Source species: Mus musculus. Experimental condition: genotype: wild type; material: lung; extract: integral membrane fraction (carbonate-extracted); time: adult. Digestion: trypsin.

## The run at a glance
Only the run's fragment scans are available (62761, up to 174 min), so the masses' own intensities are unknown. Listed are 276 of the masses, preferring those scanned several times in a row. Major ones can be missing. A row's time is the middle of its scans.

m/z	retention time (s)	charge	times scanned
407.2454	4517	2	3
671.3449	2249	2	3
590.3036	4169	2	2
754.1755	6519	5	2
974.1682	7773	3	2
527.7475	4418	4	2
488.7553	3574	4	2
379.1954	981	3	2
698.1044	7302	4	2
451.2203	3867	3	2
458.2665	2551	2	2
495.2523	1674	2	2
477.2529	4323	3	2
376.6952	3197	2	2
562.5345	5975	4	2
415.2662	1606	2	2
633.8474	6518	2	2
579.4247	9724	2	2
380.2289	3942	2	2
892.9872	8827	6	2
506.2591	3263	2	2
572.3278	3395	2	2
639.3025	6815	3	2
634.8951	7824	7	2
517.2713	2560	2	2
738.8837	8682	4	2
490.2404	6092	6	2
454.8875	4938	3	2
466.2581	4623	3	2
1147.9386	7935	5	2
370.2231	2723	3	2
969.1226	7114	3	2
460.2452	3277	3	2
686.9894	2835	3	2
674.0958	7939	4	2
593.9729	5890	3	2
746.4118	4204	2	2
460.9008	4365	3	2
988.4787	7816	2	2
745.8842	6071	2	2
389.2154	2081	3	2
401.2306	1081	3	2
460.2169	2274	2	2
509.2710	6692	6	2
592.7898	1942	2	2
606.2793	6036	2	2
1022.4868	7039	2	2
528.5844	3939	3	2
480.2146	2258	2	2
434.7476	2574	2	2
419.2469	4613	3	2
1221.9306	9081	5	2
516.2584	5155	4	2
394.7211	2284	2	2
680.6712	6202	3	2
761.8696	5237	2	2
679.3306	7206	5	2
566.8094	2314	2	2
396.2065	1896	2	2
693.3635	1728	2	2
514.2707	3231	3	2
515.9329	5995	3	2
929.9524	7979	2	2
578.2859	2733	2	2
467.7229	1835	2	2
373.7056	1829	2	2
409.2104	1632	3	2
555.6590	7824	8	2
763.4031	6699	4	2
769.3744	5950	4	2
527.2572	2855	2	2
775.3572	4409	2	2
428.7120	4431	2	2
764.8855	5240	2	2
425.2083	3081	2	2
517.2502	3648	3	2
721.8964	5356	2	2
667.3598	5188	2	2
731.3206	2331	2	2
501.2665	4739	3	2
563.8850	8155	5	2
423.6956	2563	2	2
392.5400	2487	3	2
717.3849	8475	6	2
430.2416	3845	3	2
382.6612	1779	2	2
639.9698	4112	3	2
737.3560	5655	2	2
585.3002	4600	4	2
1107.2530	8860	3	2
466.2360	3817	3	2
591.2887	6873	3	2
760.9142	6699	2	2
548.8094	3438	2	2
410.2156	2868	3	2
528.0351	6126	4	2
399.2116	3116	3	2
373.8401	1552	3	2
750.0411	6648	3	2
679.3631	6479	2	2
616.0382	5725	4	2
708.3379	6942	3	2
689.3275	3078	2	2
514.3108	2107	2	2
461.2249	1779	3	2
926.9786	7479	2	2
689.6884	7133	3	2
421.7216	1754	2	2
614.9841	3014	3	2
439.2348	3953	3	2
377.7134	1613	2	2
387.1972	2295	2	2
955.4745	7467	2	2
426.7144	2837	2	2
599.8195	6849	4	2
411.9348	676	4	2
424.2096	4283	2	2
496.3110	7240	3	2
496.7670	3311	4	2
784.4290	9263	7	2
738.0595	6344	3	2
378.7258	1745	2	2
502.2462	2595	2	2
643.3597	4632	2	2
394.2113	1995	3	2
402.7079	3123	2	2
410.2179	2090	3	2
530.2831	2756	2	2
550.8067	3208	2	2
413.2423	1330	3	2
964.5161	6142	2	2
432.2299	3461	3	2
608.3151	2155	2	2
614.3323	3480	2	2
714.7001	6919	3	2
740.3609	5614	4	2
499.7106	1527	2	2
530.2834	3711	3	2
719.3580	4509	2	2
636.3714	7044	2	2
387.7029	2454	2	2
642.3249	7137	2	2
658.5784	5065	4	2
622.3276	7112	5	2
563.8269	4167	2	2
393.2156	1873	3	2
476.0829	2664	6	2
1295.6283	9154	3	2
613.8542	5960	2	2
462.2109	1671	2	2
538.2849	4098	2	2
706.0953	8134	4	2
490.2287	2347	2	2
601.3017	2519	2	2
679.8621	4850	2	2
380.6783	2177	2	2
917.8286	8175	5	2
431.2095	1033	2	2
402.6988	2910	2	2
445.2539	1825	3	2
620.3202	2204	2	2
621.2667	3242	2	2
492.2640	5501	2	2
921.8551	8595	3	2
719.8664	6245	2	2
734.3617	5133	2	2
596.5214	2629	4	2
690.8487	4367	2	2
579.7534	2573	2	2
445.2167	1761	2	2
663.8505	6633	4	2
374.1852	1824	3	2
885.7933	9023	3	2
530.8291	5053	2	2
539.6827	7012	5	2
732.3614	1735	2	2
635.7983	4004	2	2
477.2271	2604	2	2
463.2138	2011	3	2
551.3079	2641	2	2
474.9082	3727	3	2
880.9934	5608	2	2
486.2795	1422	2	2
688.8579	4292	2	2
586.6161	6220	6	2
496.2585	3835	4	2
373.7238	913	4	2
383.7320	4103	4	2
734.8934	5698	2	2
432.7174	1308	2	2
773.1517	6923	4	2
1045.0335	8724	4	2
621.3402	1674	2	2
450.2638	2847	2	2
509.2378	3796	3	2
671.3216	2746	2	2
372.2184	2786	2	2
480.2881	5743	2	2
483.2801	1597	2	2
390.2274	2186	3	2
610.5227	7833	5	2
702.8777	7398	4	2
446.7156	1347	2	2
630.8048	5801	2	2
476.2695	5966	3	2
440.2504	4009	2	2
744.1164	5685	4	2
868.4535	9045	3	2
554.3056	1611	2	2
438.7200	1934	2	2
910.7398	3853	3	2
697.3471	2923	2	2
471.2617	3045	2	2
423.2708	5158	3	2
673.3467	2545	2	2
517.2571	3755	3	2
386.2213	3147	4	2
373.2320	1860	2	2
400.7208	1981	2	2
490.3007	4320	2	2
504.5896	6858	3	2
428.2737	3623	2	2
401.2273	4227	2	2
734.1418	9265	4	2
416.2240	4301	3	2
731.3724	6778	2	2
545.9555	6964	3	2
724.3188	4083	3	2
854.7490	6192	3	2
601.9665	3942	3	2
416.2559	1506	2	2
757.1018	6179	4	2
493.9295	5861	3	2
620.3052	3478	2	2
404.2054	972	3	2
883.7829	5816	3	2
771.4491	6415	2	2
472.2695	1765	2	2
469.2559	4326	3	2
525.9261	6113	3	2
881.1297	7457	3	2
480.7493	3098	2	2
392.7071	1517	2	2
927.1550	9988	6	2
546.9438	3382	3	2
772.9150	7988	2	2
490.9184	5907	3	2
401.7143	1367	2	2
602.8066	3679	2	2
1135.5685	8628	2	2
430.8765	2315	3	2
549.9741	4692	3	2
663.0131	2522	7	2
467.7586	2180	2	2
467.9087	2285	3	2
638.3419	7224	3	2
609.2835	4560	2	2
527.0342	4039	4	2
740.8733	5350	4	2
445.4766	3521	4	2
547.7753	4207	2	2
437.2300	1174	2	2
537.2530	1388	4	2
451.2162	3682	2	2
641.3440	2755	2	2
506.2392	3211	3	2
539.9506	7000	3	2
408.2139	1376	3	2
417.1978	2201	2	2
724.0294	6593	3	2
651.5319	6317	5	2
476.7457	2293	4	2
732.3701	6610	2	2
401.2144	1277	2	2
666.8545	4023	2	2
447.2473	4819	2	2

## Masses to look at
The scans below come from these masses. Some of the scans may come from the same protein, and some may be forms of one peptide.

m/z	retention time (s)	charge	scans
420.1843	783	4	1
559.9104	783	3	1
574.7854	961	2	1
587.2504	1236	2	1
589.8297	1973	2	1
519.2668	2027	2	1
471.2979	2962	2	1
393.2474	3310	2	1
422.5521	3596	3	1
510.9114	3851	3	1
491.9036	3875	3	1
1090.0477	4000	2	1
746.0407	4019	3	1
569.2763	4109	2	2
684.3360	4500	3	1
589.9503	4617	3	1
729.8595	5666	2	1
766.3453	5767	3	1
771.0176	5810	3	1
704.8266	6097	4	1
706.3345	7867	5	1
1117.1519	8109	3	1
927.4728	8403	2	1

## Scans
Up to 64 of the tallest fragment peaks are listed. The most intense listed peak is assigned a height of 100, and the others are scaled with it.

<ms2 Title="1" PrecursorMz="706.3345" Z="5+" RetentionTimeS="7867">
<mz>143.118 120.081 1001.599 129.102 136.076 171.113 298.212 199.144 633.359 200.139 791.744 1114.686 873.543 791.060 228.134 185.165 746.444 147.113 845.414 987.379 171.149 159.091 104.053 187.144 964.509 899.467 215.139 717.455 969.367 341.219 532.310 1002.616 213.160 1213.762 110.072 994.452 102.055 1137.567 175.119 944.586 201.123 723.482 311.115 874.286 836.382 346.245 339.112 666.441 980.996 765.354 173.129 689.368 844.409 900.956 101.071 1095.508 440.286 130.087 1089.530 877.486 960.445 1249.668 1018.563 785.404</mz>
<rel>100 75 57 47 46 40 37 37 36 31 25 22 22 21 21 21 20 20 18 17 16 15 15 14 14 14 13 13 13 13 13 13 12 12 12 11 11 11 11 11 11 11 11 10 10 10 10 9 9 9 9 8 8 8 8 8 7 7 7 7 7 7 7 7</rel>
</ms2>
Sequence: AVLTC(cam)SEHDGSPPSEYSWFKDGISMLTADAKK
Confidence in the match: good, 90%
Source protein: Junctional adhesion molecule A (F11r, O88792)
Peaks accounted for:
102.055 → immonium E
104.053 → immonium M
110.072 → immonium H
120.081 → immonium F
129.102 → y1-H2O
130.087 → y1-NH3
136.076 → immonium Y
143.118 → a2
147.113 → y1
159.091 → immonium W
171.113 → b2
173.129 → IS-CO internal
185.165 → VL-CO internal
187.144 → LT-CO internal
200.139 → AK internal
201.123 → IS internal
213.160 → VL internal
215.139 → LT internal
346.245 → y3
532.310 → y5
633.359 → y6
689.368 → y13++
746.444 → y7
791.060 → y21+++
877.486 → y8
899.467 → y16++
964.509 → y9
980.996 → y17++
1137.567 → y20++

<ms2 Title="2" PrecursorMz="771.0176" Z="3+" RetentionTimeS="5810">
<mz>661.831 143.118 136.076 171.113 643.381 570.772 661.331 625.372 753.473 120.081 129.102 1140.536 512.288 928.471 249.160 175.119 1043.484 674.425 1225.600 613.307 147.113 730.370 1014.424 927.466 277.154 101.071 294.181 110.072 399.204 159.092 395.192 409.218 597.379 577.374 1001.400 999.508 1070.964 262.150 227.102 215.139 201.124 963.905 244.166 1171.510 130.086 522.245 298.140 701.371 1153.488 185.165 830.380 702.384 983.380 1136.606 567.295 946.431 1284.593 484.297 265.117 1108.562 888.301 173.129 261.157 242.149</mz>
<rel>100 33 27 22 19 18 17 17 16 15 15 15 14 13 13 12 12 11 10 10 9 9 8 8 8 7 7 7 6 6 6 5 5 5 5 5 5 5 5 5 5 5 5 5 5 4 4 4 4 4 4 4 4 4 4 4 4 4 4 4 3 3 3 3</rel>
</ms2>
Sequence: AVLTC(cam)SE(me)HDGSPPSEYSWFK
Confidence in the match: tentative, 50%
Could also be: AVLTC(cam)SEHD(me)GSPPSEYSWFK (speculative, 35%)
The fragments leave the site open.
Source protein: Junctional adhesion molecule A (F11r, O88792)
Peaks accounted for under the best match:
110.072 → immonium H
120.081 → immonium F
129.102 → y1-H2O
130.086 → y1-NH3
136.076 → immonium Y
143.118 → a2
147.113 → y1
159.092 → immonium W
171.113 → b2
277.154 → y2-NH3
294.181 → y2
522.245 → y8++
567.295 → y4
570.772 → y9++
946.431 → y7
963.905 → y16++
1014.424 → y17++
1043.484 → y8
1070.964 → y18++
1140.536 → y9
1153.488 → b11-H2O
1171.510 → b11
1284.593 → y11

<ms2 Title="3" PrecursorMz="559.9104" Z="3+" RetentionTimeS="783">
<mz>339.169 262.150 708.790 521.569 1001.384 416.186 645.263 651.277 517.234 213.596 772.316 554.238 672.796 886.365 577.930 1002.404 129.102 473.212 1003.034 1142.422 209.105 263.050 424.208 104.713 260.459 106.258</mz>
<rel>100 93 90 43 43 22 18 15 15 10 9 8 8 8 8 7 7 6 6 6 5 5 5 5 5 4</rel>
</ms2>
Sequence: DGGSRGDSPGDSRGDSR
Confidence in the match: good, 90%
Source protein: Fibrinogen alpha chain (Fga, E9PV24)
Peaks accounted for:
262.150 → y2
339.169 → y6++
416.186 → y4-H2O
473.212 → b5
517.234 → y10++
521.569 → y16+++
554.238 → prec-NH3+++
645.263 → b7
651.277 → b14++
672.796 → y13-NH3++
708.790 → b15++
886.365 → b10
1001.384 → b11

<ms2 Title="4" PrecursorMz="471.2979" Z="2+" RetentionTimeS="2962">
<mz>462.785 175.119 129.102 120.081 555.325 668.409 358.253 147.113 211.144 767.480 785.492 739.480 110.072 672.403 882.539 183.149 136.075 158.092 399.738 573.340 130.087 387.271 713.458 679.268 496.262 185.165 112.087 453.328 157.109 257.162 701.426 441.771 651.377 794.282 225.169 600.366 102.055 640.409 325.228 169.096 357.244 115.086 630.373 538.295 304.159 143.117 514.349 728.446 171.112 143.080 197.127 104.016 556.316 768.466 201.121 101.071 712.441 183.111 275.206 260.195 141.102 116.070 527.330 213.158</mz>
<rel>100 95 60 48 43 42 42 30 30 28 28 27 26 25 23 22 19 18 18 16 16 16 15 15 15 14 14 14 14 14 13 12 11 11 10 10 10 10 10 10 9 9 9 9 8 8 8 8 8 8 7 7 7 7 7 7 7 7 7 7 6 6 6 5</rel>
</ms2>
Sequence: RLVGEIVR
Confidence in the match: firm, 99%
Source protein: Nucleoside diphosphate kinase 3 (Nme3, Q9WV85)
Peaks accounted for:
102.055 → immonium E
112.087 → immonium R-NH3
157.109 → y1-H2O
158.092 → y1-NH3
175.119 → y1
257.162 → y2-NH3
387.271 → y3
462.785 → prec-NH3++
527.330 → a5
538.295 → b5-NH3
555.325 → b5
573.340 → y5
651.377 → b6-NH3
668.409 → b6
672.403 → y6
739.480 → a7
767.480 → b7
768.466 → y7-NH3
785.492 → y7

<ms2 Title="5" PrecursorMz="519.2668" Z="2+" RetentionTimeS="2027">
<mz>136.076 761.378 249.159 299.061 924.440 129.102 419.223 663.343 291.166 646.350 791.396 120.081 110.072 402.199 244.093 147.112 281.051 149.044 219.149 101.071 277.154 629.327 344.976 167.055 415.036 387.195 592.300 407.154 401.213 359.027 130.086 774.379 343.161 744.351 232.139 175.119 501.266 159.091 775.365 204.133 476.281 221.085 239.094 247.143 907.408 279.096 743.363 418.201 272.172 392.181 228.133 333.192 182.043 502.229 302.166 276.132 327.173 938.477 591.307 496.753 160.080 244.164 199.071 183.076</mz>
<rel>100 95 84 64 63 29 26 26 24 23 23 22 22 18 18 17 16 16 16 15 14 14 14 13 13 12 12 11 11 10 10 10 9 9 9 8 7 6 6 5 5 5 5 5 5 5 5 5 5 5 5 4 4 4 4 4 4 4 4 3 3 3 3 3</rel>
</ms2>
Sequence: IYDQVQSGK
Confidence in the match: firm, 99%
Source protein: Peroxisomal acyl-coenzyme A oxidase 1 (Acox1, Q9R0H0)
Peaks accounted for:
101.071 → immonium Q
129.102 → y1-H2O
130.086 → y1-NH3
136.076 → immonium Y
147.112 → y1
204.133 → y2
228.133 → QV internal
244.093 → DQ internal
249.159 → a2
277.154 → b2
279.096 → YD internal
291.166 → y3
343.161 → DQV internal
392.181 → b3
401.213 → y4-H2O
402.199 → y4-NH3
407.154 → YDQ internal
419.223 → y4
501.266 → y5-NH3
502.229 → b4-H2O
629.327 → y6-NH3
646.350 → y6
743.363 → y7-H2O
744.351 → y7-NH3
761.378 → y7
907.408 → y8-NH3
924.440 → y8

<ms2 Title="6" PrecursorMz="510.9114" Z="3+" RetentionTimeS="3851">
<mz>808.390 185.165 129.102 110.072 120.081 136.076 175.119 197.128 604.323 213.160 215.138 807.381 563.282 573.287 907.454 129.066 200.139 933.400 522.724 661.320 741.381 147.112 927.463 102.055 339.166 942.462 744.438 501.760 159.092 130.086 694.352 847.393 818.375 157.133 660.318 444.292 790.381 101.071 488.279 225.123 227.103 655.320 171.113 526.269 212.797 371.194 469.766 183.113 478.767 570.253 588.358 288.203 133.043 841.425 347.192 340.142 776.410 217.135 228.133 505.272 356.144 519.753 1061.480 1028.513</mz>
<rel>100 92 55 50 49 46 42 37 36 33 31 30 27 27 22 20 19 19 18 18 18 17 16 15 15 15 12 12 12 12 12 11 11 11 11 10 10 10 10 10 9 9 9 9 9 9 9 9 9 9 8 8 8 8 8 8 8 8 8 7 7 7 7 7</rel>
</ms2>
Sequence: EINLQDYEGH(cam)QK
Confidence in the match: fair, 70%
Source protein: Fibrinogen alpha chain (Fga, E9PV24), if the peptide is right
Peaks accounted for:
101.071 → immonium Q
102.055 → a1
110.072 → immonium H
129.102 → y1-H2O
130.086 → y1-NH3
136.076 → immonium Y
147.112 → y1
215.138 → a2
225.123 → b2-H2O
339.166 → b3-H2O
522.724 → y8-NH3++
526.269 → y4
655.320 → y5
818.375 → y6
933.400 → y7
1061.480 → y8

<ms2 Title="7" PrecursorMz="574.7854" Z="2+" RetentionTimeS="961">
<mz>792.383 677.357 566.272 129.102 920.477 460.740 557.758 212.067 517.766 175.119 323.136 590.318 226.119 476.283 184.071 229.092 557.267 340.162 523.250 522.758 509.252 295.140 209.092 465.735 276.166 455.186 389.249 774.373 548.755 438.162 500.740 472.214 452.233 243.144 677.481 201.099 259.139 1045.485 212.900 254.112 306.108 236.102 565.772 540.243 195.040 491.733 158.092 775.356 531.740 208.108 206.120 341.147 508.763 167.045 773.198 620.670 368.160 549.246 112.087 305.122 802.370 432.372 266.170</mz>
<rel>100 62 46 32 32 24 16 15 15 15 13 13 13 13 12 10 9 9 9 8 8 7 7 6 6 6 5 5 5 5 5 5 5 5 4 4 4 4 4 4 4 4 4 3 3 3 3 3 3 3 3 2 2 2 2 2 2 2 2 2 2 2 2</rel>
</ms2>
Sequence: NNKDSNSLTR
Confidence in the match: firm, 99%
Source protein: Fibrinogen alpha chain (Fga, E9PV24)
Peaks accounted for:
112.087 → immonium R-NH3
158.092 → y1-NH3
175.119 → y1
201.099 → a2
212.067 → b2-NH3
229.092 → b2
243.144 → NK internal
259.139 → y2-NH3
276.166 → y2
340.162 → b3-NH3
389.249 → y3
452.233 → y8-NH3++
455.186 → b4-NH3
460.740 → y8++
472.214 → b4
476.283 → y4
508.763 → y9-H2O++
509.252 → y9-NH3++
517.766 → y9++
566.272 → prec-NH3++
590.318 → y5
677.357 → y6
774.373 → y7-H2O
775.356 → y7-NH3
792.383 → y7
920.477 → y8

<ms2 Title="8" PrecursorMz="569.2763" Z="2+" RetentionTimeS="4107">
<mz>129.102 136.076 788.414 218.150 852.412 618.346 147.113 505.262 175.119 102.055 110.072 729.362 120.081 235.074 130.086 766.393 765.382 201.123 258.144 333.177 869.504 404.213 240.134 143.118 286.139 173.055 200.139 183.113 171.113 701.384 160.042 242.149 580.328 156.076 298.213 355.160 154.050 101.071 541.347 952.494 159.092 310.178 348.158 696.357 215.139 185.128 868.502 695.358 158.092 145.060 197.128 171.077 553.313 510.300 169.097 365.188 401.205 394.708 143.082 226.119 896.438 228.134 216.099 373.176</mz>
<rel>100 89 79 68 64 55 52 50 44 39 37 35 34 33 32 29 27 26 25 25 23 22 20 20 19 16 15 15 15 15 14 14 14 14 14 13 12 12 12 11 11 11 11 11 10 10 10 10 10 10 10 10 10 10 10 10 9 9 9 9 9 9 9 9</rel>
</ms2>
Sequence: DGISM(ox)LTADAK
Confidence in the match: firm, 99%
Source protein: Junctional adhesion molecule A (F11r, O88792)
Peaks accounted for:
129.102 → y1-H2O
130.086 → y1-NH3
145.060 → a2
147.113 → y1
173.055 → b2
200.139 → y2-H2O
201.123 → y2-NH3
218.150 → y2
258.144 → a3
286.139 → b3
333.177 → y3
348.158 → ISM(ox) internal
355.160 → b4-H2O
373.176 → b4
401.205 → LTAD internal
404.213 → y4
505.262 → y5
618.346 → y6
701.384 → y7-CH4SO
765.382 → y7
788.414 → y8-CH4SO
852.412 → y8

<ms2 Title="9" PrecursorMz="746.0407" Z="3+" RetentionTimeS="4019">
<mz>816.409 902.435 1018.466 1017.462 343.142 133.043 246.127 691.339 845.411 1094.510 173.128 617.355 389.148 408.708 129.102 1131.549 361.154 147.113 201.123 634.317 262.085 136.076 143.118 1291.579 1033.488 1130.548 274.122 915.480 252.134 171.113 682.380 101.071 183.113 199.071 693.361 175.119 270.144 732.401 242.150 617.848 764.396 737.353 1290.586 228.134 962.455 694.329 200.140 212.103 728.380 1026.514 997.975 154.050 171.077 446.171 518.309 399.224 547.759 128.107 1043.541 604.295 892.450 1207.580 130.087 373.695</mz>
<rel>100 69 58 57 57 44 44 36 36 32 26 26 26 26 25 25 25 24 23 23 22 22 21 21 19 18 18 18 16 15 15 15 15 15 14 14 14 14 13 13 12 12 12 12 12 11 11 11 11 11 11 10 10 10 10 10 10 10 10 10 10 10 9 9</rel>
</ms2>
Sequence: GKGSVYTAQSDVQVPENESIK
Confidence in the match: good, 90%
Source protein: Junctional adhesion molecule A (F11r, O88792)
Peaks accounted for:
101.071 → immonium Q
129.102 → y1-H2O
130.087 → y1-NH3
136.076 → immonium Y
147.113 → y1
373.695 → b8-H2O++
408.708 → y7++
547.759 → b11++
693.361 → b7
764.396 → b8
816.409 → y7
892.450 → b9
915.480 → y8
962.455 → b10-NH3
1026.514 → y9-NH3
1043.541 → y9
1094.510 → b11

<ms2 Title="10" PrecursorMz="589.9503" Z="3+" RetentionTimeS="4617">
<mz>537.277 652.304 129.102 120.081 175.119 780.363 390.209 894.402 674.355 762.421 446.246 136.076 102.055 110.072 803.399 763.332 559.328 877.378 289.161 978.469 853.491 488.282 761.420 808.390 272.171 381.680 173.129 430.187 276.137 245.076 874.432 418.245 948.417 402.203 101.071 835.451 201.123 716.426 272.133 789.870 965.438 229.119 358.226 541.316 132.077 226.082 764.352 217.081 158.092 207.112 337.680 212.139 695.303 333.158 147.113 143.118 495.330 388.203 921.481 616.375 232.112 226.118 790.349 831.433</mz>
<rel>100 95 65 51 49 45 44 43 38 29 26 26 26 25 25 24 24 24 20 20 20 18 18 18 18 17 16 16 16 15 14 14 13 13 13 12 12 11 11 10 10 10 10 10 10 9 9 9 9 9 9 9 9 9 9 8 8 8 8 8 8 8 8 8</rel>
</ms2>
Sequence: M(ox)KGLIDEANQDFTNR
Confidence in the match: firm, 99%
Source protein: Fibrinogen alpha chain (Fga, E9PV24)
Peaks accounted for:
101.071 → immonium Q
102.055 → immonium E
120.081 → immonium F
158.092 → y1-NH3
175.119 → y1
201.123 → ID-CO internal
212.139 → b2-CH4SO
217.081 → DE-CO internal
229.119 → ID internal
245.076 → DE internal
272.133 → y2-NH3
276.137 → b2
289.161 → y2
333.158 → b3
337.680 → b6++
381.680 → y6-H2O++
390.209 → y3
402.203 → b7++
418.245 → a4
446.246 → b4
495.330 → b5-CH4SO
537.277 → y4
541.316 → b5-H2O
559.328 → b5
652.304 → y5
674.355 → b6
763.332 → y6-NH3
780.363 → y6
803.399 → b7
874.432 → b8
877.378 → y7-NH3
894.402 → y7
948.417 → y8-NH3
965.438 → y8

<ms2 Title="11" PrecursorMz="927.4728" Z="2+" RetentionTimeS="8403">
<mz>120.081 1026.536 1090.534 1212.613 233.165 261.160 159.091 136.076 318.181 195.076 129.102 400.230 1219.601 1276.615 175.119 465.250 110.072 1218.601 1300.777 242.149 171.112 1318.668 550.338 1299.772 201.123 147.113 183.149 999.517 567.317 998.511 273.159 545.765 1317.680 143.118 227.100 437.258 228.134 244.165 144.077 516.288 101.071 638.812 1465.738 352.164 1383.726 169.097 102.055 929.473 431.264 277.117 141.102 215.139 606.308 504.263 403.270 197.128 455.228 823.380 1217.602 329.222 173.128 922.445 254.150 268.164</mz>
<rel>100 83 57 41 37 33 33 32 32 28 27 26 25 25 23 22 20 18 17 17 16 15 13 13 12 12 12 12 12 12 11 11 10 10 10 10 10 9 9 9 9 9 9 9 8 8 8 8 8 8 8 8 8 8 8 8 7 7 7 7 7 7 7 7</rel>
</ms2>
Sequence: FLFGIWPAVM(ox)FEPQR
Confidence in the match: firm, 98%
Source protein: Alkaline ceramidase 3 (Acer3, Q9D099)
Peaks accounted for:
101.071 → immonium Q
102.055 → immonium E
120.081 → immonium F
159.091 → immonium W
175.119 → y1
233.165 → a2
261.160 → b2
268.164 → PAV internal
318.181 → LFG internal
400.230 → y3
431.264 → LFGI internal
437.258 → a4
465.250 → b4
504.263 → FGIW internal
638.812 → y10++
823.380 → y6
922.445 → y7
1026.536 → y9-CH4SO
1090.534 → y9
1212.613 → y10-CH4SO
1276.615 → y10

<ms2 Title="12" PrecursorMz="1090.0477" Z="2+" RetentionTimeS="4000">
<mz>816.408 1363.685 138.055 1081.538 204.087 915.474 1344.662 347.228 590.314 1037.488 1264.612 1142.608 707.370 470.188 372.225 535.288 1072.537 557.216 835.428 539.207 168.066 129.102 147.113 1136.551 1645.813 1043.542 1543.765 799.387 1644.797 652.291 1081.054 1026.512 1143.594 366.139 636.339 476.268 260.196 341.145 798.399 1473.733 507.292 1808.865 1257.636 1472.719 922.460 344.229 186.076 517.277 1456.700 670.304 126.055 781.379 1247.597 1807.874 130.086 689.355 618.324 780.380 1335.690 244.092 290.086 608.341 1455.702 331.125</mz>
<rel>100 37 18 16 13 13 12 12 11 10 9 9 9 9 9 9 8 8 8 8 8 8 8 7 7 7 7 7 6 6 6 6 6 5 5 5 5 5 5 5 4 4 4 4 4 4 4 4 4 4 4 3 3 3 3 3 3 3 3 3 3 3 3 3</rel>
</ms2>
Relative to scan 9, this peptide measures about 57.02 Da lighter. The peaks in common include that scan's y1, y7, y8 and y9. Shifted by that mass: scan 9's b7 to 636.339 (b6 here), b8 to 707.370 (b7 here), b9 to 835.428 (b8 here), b11 to 1037.488 (b10 here).
Sequence: KGSVYTAQSDVQVPENESIK
Confidence in the match: firm, 99%
Source protein: Junctional adhesion molecule A (F11r, O88792)
Peaks accounted for:
129.102 → y1-H2O
130.086 → y1-NH3
147.113 → y1
244.092 → EN internal
260.196 → y2
331.125 → QSD internal
341.145 → PEN internal
344.229 → a4
347.228 → y3
372.225 → b4
470.188 → PENE internal
476.268 → y4
507.292 → a5
517.277 → b5-H2O
535.288 → b5
557.216 → PENES internal
590.314 → y5
608.341 → a6
618.324 → b6-H2O
636.339 → b6
670.304 → PENESI internal
689.355 → b7-H2O
707.370 → b7
798.399 → y7-H2O
799.387 → y7-NH3
816.408 → y7
835.428 → b8
915.474 → y8
922.460 → b9
1026.512 → y9-NH3
1037.488 → b10
1043.542 → y9
1081.054 → prec-H2O++
1081.538 → prec-NH3++
1136.551 → b11
1142.608 → y10
1247.597 → b12-NH3
1257.636 → y11
1264.612 → b12
1335.690 → a13
1344.662 → y12
1363.685 → b13
1455.702 → y13-NH3
1456.700 → y13-NH3 isotope
1472.719 → y13
1473.733 → y13 isotope
1543.765 → y14
1644.797 → y15
1645.813 → y15 isotope
1807.874 → y16
1808.865 → y16 isotope

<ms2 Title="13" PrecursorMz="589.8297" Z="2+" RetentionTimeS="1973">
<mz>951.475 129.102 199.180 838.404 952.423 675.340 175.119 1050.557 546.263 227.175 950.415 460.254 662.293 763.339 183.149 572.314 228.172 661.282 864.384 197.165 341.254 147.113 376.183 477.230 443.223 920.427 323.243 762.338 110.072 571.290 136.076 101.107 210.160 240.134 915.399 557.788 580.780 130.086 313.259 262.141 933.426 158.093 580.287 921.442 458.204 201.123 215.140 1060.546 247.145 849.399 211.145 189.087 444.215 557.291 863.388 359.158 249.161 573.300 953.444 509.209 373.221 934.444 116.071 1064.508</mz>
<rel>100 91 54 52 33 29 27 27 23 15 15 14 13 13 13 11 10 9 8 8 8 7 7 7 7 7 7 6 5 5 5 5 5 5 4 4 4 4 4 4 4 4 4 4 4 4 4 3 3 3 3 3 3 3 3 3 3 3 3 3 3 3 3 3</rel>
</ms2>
Sequence: KVIYSQPSTR
Confidence in the match: firm, 99%
Source protein: Junctional adhesion molecule A (F11r, O88792)
Peaks accounted for:
101.107 → a1
136.076 → immonium Y
158.093 → y1-NH3
175.119 → y1
189.087 → ST internal
210.160 → b2-H2O
211.145 → b2-NH3
228.172 → b2
313.259 → a3
323.243 → b3-H2O
341.254 → b3
443.223 → y4-NH3
460.254 → y4
571.290 → y5-NH3
675.340 → y6
838.404 → y7
1050.557 → y9

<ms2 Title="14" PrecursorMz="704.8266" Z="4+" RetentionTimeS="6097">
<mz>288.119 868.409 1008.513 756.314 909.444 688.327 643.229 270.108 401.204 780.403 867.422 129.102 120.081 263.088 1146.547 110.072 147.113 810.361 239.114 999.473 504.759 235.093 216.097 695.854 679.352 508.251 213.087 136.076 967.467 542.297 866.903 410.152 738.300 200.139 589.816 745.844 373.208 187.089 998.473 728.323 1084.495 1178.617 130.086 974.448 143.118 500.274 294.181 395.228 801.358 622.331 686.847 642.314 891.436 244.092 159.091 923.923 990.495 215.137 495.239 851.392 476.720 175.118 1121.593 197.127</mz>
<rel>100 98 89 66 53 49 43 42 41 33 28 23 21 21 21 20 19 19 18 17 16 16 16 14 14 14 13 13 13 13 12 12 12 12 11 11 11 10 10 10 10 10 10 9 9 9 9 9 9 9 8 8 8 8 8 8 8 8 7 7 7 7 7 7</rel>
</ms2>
Sequence: THSDSDILTNIEDPSSHVPEFSSSSK
Confidence in the match: firm, 99%
Source protein: Fibrinogen alpha chain (Fga, E9PV24)
Peaks accounted for:
110.072 → immonium H
120.081 → immonium F
129.102 → y1-H2O
130.086 → y1-NH3
147.113 → y1
239.114 → b2
476.720 → b9-H2O++
495.239 → y5
508.251 → PSSHV internal
642.314 → y6
643.229 → b6
688.327 → y13++
728.323 → a7
738.300 → b7-H2O
745.844 → y14++
756.314 → b7
801.358 → y15-H2O++
810.361 → y15++
851.392 → b8-H2O
866.903 → y16++
868.409 → y8
923.923 → y17++
967.467 → y9
974.448 → y18++
1084.495 → b10

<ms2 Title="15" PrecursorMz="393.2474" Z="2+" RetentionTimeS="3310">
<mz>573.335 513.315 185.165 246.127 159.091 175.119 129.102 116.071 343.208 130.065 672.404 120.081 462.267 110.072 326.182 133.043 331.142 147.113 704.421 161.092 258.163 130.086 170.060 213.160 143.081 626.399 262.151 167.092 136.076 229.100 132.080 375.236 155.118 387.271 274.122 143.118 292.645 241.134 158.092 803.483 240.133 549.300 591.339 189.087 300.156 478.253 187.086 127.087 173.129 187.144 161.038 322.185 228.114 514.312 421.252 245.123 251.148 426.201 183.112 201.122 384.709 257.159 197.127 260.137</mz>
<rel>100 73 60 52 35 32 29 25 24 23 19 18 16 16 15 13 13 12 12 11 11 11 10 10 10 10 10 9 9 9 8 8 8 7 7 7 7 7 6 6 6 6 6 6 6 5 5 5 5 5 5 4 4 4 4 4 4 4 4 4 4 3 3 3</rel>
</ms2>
Compared with scan 4, this peptide measures about 156.10 Da lighter. Shared peaks include that scan's y1, y3, y5 and y6.
Sequence: LVGEIVR
Confidence in the match: fair, 75%
Source protein: Nucleoside diphosphate kinase 3 (Nme3, Q9WV85) (or a close relative), if the peptide is right
Peaks accounted for:
158.092 → y1-NH3
175.119 → y1
185.165 → a2
213.160 → b2
257.159 → y2-NH3
300.156 → GEI internal
387.271 → y3
573.335 → y5
672.404 → y6

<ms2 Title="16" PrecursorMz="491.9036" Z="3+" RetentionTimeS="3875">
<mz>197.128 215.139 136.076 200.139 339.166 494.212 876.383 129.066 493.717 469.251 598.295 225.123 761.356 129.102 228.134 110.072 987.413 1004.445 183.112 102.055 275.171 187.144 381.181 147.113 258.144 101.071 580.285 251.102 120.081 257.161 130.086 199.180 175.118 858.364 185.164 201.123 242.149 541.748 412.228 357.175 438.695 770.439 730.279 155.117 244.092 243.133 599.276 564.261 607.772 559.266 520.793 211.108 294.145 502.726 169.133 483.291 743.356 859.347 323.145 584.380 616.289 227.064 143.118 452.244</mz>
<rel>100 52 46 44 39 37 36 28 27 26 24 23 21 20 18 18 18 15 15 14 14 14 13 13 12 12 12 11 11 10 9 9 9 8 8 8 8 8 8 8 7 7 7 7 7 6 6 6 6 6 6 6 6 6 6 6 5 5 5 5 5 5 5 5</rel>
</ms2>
Sequence: EINLQDYEGHQK
Confidence in the match: firm, 99%
Source protein: Fibrinogen alpha chain (Fga, E9PV24)
Peaks accounted for:
101.071 → immonium Q
102.055 → a1
110.072 → immonium H
129.102 → y1-H2O
130.086 → y1-NH3
136.076 → immonium Y
147.113 → y1
200.139 → IN-CO internal
215.139 → a2
225.123 → b2-H2O
228.134 → IN internal
242.149 → LQ internal
243.133 → b2
244.092 → QD internal
257.161 → y2-H2O
258.144 → y2-NH3
275.171 → y2
323.145 → GHQ internal
339.166 → b3-H2O
357.175 → b3
381.181 → y6++
412.228 → y3
438.695 → y7++
452.244 → b4-H2O
469.251 → y4
493.717 → y8-H2O++
494.212 → y8-NH3++
502.726 → y8++
559.266 → y9++
580.285 → y5-H2O
598.295 → y5
607.772 → y10-NH3++
616.289 → y10++
743.356 → y6-H2O
761.356 → y6
858.364 → y7-H2O
859.347 → y7-NH3
876.383 → y7
987.413 → y8-NH3
1004.445 → y8

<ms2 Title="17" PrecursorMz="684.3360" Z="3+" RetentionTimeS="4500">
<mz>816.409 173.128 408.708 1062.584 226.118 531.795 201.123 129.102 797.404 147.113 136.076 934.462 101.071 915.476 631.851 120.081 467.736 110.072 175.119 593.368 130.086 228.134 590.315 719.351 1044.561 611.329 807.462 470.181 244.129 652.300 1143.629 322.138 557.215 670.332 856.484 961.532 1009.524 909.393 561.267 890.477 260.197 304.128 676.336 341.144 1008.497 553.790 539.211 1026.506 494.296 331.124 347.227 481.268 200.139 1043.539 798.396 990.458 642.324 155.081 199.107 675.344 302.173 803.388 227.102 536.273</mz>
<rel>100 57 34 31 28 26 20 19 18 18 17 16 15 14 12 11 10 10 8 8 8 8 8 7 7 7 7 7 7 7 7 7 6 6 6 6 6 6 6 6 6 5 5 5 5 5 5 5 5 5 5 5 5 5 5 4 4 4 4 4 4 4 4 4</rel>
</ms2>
Against scan 12, the neutral mass is about 128.09 Da lighter. Shared peaks include that scan's y1, y2, y3, y5, y7, y8 and y9. Shifted by that mass: that scan's b4 to 244.129 (b3 here), b10 to 909.393 (b9 here).
Sequence: GSVYTAQSDVQVPENESIK
Confidence in the match: firm, 99%
Source protein: Junctional adhesion molecule A (F11r, O88792)
Peaks accounted for:
101.071 → immonium Q
129.102 → y1-H2O
130.086 → y1-NH3
136.076 → immonium Y
147.113 → y1
226.118 → b3-H2O
244.129 → b3
260.197 → y2
331.124 → QSD internal
341.144 → PEN internal
347.227 → y3
408.708 → y7++
561.267 → b6-H2O
590.315 → y5
719.351 → y6
798.396 → y7-H2O
816.409 → y7
909.393 → b9
915.476 → y8
990.458 → b10-H2O
1026.506 → y9-NH3
1043.539 → y9

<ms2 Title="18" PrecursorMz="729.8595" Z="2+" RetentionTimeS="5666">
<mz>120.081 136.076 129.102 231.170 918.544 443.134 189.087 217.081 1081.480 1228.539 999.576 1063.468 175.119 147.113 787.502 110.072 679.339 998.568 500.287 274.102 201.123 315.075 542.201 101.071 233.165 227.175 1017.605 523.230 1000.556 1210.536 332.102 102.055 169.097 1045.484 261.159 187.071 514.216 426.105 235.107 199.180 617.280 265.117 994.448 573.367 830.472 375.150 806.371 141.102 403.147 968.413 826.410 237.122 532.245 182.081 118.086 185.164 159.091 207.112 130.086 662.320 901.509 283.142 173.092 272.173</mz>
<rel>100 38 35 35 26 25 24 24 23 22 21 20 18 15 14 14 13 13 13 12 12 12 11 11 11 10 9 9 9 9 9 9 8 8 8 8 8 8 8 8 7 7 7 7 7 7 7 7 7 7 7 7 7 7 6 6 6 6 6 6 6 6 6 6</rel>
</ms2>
Sequence: SEGEFKQTSSFLV
Confidence in the match: firm, 99%
Source protein: Junctional adhesion molecule A (F11r, O88792)
Peaks accounted for:
101.071 → immonium Q
102.055 → immonium E
118.086 → y1
120.081 → immonium F
189.087 → a2
217.081 → b2
231.170 → y2
274.102 → b3
375.150 → a4
403.147 → b4
662.320 → b12-H2O++
806.371 → b7
994.448 → b9
1063.468 → b10-H2O
1081.480 → b10
1210.536 → b11-H2O
1228.539 → b11

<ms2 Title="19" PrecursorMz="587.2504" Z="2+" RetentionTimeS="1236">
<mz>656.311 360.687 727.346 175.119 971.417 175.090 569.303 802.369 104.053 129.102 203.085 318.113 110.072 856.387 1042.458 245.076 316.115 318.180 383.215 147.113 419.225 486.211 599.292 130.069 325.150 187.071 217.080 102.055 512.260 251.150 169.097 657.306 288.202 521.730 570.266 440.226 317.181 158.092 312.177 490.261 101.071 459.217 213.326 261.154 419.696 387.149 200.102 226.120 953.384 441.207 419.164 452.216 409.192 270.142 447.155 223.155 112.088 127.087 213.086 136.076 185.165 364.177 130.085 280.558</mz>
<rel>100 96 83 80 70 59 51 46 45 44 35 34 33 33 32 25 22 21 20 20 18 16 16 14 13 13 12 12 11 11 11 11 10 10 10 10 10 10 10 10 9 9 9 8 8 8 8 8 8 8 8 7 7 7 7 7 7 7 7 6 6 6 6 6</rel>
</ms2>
Sequence: MADEAGSEAHR
Confidence in the match: firm, 99%
Source protein: Fibrinogen alpha chain (Fga, E9PV24)
Peaks accounted for:
102.055 → immonium E
104.053 → immonium M
110.072 → immonium H
112.088 → immonium R-NH3
158.092 → y1-NH3
175.090 → a2
175.119 → y1
187.071 → AD internal
203.085 → b2
217.080 → SE internal
245.076 → DE internal
312.177 → y2
316.115 → ADE internal
318.113 → b3
364.177 → y7++
383.215 → y3
387.149 → ADEA internal
419.696 → y8-H2O++
447.155 → b4
486.211 → y9++
512.260 → y4
521.730 → y10++
599.292 → y5
656.311 → y6
727.346 → y7
856.387 → y8
971.417 → y9
1042.458 → y10

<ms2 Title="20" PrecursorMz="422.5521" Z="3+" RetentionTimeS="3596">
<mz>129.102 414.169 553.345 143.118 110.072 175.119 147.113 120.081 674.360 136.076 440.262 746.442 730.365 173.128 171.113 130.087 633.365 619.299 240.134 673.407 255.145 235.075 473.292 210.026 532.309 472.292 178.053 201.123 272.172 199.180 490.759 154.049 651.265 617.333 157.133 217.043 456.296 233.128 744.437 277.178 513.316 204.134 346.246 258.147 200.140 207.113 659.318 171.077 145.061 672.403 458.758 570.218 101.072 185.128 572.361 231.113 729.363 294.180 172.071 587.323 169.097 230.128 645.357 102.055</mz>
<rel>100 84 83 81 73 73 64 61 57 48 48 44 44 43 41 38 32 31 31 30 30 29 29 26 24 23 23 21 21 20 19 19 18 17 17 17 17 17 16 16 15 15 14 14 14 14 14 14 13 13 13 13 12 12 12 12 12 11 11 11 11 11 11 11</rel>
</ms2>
Against scan 8, this peptide measures about 128.10 Da heavier. Recurring here: scan 8's y1. Moved by the same mass: scan 8's y2 to 346.246 (y3 here), y4 to 532.309 (y5 here), y5 to 633.365 (y6 here), y6 to 746.442 (y7 here).
Sequence: DGISM(ox)LTADAKK
Confidence in the match: good, 90%
Source protein: Junctional adhesion molecule A (F11r, O88792)
Peaks accounted for:
129.102 → y1-H2O
130.087 → y1-NH3
145.061 → a2
147.113 → y1
258.147 → a3
346.246 → y3
458.758 → y9-CH4SO++
490.759 → y9++
532.309 → y5
633.365 → y6
746.442 → y7

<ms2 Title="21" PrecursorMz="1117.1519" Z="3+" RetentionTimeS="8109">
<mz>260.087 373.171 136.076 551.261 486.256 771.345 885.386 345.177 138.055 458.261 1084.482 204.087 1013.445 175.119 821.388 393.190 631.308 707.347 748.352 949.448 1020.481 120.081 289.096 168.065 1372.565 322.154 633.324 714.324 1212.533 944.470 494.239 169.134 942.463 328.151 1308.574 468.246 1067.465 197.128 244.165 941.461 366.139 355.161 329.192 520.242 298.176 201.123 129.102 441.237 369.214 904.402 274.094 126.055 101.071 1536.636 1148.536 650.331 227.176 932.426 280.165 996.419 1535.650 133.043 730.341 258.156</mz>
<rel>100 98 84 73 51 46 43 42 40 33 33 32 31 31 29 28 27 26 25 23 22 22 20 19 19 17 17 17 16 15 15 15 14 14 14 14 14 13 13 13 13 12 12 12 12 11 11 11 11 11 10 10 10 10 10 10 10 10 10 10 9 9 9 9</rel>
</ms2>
Sequence: SGDLIFDPVTAFDSGEYYC(cam)QAQNGYGTAM(ox)R
Confidence in the match: firm, 99%
Source protein: Junctional adhesion molecule A (F11r, O88792)
Peaks accounted for:
101.071 → immonium Q
120.081 → immonium F
133.043 → immonium C(cam)
136.076 → immonium Y
169.134 → PV-CO internal
175.119 → y1
197.128 → PV internal
201.123 → VT internal
227.176 → LI internal
258.156 → y2-CH4SO
260.087 → b3
280.165 → PVT-H2O internal
289.096 → C(cam)Q internal
298.176 → PVT internal
322.154 → y2
329.192 → y3-CH4SO
345.177 → a4
355.161 → b4-H2O
369.214 → PVTA internal
373.171 → b4
393.190 → y3
458.261 → a5
468.246 → b5-H2O
486.256 → b5
494.239 → y4
551.261 → y5
631.308 → PVTAFD internal
633.324 → b6
707.347 → y7-CH4SO
714.324 → y6
730.341 → b7-H2O
748.352 → b7
771.345 → y7
821.388 → y8-CH4SO
885.386 → y8
944.470 → b9
949.448 → y9-CH4SO
996.419 → y9-NH3
1013.445 → y9
1020.481 → y10-CH4SO
1067.465 → y10-NH3
1084.482 → y10
1148.536 → y11-CH4SO
1212.533 → y11
1308.574 → y12-CH4SO
1372.565 → y12

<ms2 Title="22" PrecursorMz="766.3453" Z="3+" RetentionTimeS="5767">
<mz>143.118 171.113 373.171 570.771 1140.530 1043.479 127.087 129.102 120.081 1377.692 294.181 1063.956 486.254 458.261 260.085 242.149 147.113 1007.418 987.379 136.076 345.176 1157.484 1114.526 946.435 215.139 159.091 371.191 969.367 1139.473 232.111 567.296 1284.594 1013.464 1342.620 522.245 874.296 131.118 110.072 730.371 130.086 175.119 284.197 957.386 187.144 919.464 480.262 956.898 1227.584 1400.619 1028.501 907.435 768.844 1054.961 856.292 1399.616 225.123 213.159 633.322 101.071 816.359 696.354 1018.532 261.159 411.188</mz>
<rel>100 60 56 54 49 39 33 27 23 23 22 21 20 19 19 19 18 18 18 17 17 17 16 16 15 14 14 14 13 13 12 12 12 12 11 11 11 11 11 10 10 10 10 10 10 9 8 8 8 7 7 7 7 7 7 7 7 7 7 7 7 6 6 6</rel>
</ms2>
Relative to scan 1, the neutral mass is about 1230.62 Da lighter. Shared peaks include scan 1's b2 and y1. Moved by the same mass, divided by the ion's charge: that scan's y20++ to 522.245 (y8++ here).
Sequence: AVLTC(cam)SEHDGSPPSEYSWFK
Confidence in the match: firm, 99%
Source protein: Junctional adhesion molecule A (F11r, O88792)
Peaks accounted for:
110.072 → immonium H
120.081 → immonium F
129.102 → y1-H2O
130.086 → y1-NH3
136.076 → immonium Y
143.118 → a2
147.113 → y1
159.091 → immonium W
171.113 → b2
187.144 → LT-CO internal
213.159 → VL internal
215.139 → LT internal
284.197 → b3
294.181 → y2
411.188 → PPSE internal
480.262 → y3
522.245 → y8++
567.296 → y4
570.771 → y9++
768.844 → y13++
946.435 → y7
956.898 → y16++
1007.418 → y17++
1043.479 → y8
1054.961 → y18-H2O++
1063.956 → y18++
1139.473 → b11-H2O
1140.530 → y9
1157.484 → b11
1227.584 → y10
1284.594 → y11
1399.616 → y12
1400.619 → y12 isotope

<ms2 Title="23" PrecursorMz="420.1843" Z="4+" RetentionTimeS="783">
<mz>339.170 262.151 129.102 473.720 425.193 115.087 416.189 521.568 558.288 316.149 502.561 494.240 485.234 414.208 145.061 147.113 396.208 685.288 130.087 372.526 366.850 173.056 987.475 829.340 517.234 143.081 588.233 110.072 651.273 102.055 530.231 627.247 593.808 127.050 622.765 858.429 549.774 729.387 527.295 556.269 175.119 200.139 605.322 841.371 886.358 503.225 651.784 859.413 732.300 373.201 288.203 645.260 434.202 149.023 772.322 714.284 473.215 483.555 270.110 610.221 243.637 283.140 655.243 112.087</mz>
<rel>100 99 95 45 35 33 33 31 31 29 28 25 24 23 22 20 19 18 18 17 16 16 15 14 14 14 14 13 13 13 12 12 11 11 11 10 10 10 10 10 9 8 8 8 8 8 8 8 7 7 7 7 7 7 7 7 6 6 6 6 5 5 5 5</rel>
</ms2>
Same neutral mass as scan 3, at another charge and at about the same time. Recurring here: scan 3's b5, b7, b10, b14++, y2, y6++, y10++ and y16+++.
Sequence: DGGSRGDSPGDSRGDSR
Confidence in the match: firm, 99%
Source protein: Fibrinogen alpha chain (Fga, E9PV24)
Peaks accounted for:
112.087 → immonium R-NH3
145.061 → a2
173.056 → b2
175.119 → y1
262.151 → y2
270.110 → PGD internal
316.149 → y9+++
339.170 → y6++
416.189 → y4-H2O
425.193 → y8++
434.202 → y4
473.215 → b5
473.720 → y9++
483.555 → y14+++
502.561 → y15+++
517.234 → y10++
521.568 → y16+++
530.231 → b6
622.765 → b13++
627.247 → b7-H2O
645.260 → b7
651.273 → b14++
714.284 → b8-H2O
829.340 → b9
886.358 → b10

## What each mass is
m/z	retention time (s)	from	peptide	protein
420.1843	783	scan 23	DGGSRGDSPGDSRGDSR	Fga
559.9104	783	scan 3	DGGSRGDSPGDSRGDSR	Fga
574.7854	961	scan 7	NNKDSNSLTR	Fga
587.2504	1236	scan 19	MADEAGSEAHR	Fga
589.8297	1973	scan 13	KVIYSQPSTR	F11r
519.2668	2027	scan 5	IYDQVQSGK	Acox1
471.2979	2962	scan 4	RLVGEIVR	Nme3
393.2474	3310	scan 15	LVGEIVR (uncertain)	Nme3 (or a close relative), if the peptide is right
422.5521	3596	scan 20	DGISM(ox)LTADAKK	F11r
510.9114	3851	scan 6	EINLQDYEGH(cam)QK (uncertain)	Fga, if the peptide is right
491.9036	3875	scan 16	EINLQDYEGHQK	Fga
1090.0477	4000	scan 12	KGSVYTAQSDVQVPENESIK	F11r
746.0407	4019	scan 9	GKGSVYTAQSDVQVPENESIK	F11r
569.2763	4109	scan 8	DGISM(ox)LTADAK	F11r
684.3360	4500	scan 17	GSVYTAQSDVQVPENESIK	F11r
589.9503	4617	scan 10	M(ox)KGLIDEANQDFTNR	Fga
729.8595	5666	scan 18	SEGEFKQTSSFLV	F11r
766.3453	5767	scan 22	AVLTC(cam)SEHDGSPPSEYSWFK	F11r
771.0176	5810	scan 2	AVLTC(cam)SE(me)HDGSPPSEYSWFK (site uncertain)	F11r
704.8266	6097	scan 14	THSDSDILTNIEDPSSHVPEFSSSSK	Fga
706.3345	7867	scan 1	AVLTC(cam)SEHDGSPPSEYSWFKDGISMLTADAKK	F11r
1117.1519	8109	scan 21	SGDLIFDPVTAFDSGEYYC(cam)QAQNGYGTAM(ox)R	F11r
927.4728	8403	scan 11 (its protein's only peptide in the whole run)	FLFGIWPAVM(ox)FEPQR	Acer3 (rests on one peptide)

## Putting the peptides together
- Scans 1, 2, 8, 9, 12, 13, 17, 18, 20, 21 and 22: 10 peptides of Junctional adhesion molecule A (F11r, O88792). These scans cover residues 26-46, 148-179, 194-223 and 278-300 of its 300 residues.
- Scans 3, 7, 10, 14, 16, 19 and 23: 6 peptides of Fibrinogen alpha chain (Fga, E9PV24). These scans cover residues 71-85, 99-108, 192-203, 268-284, 486-511 and 525-535 of its 789 residues. Scan 6 may belong here too.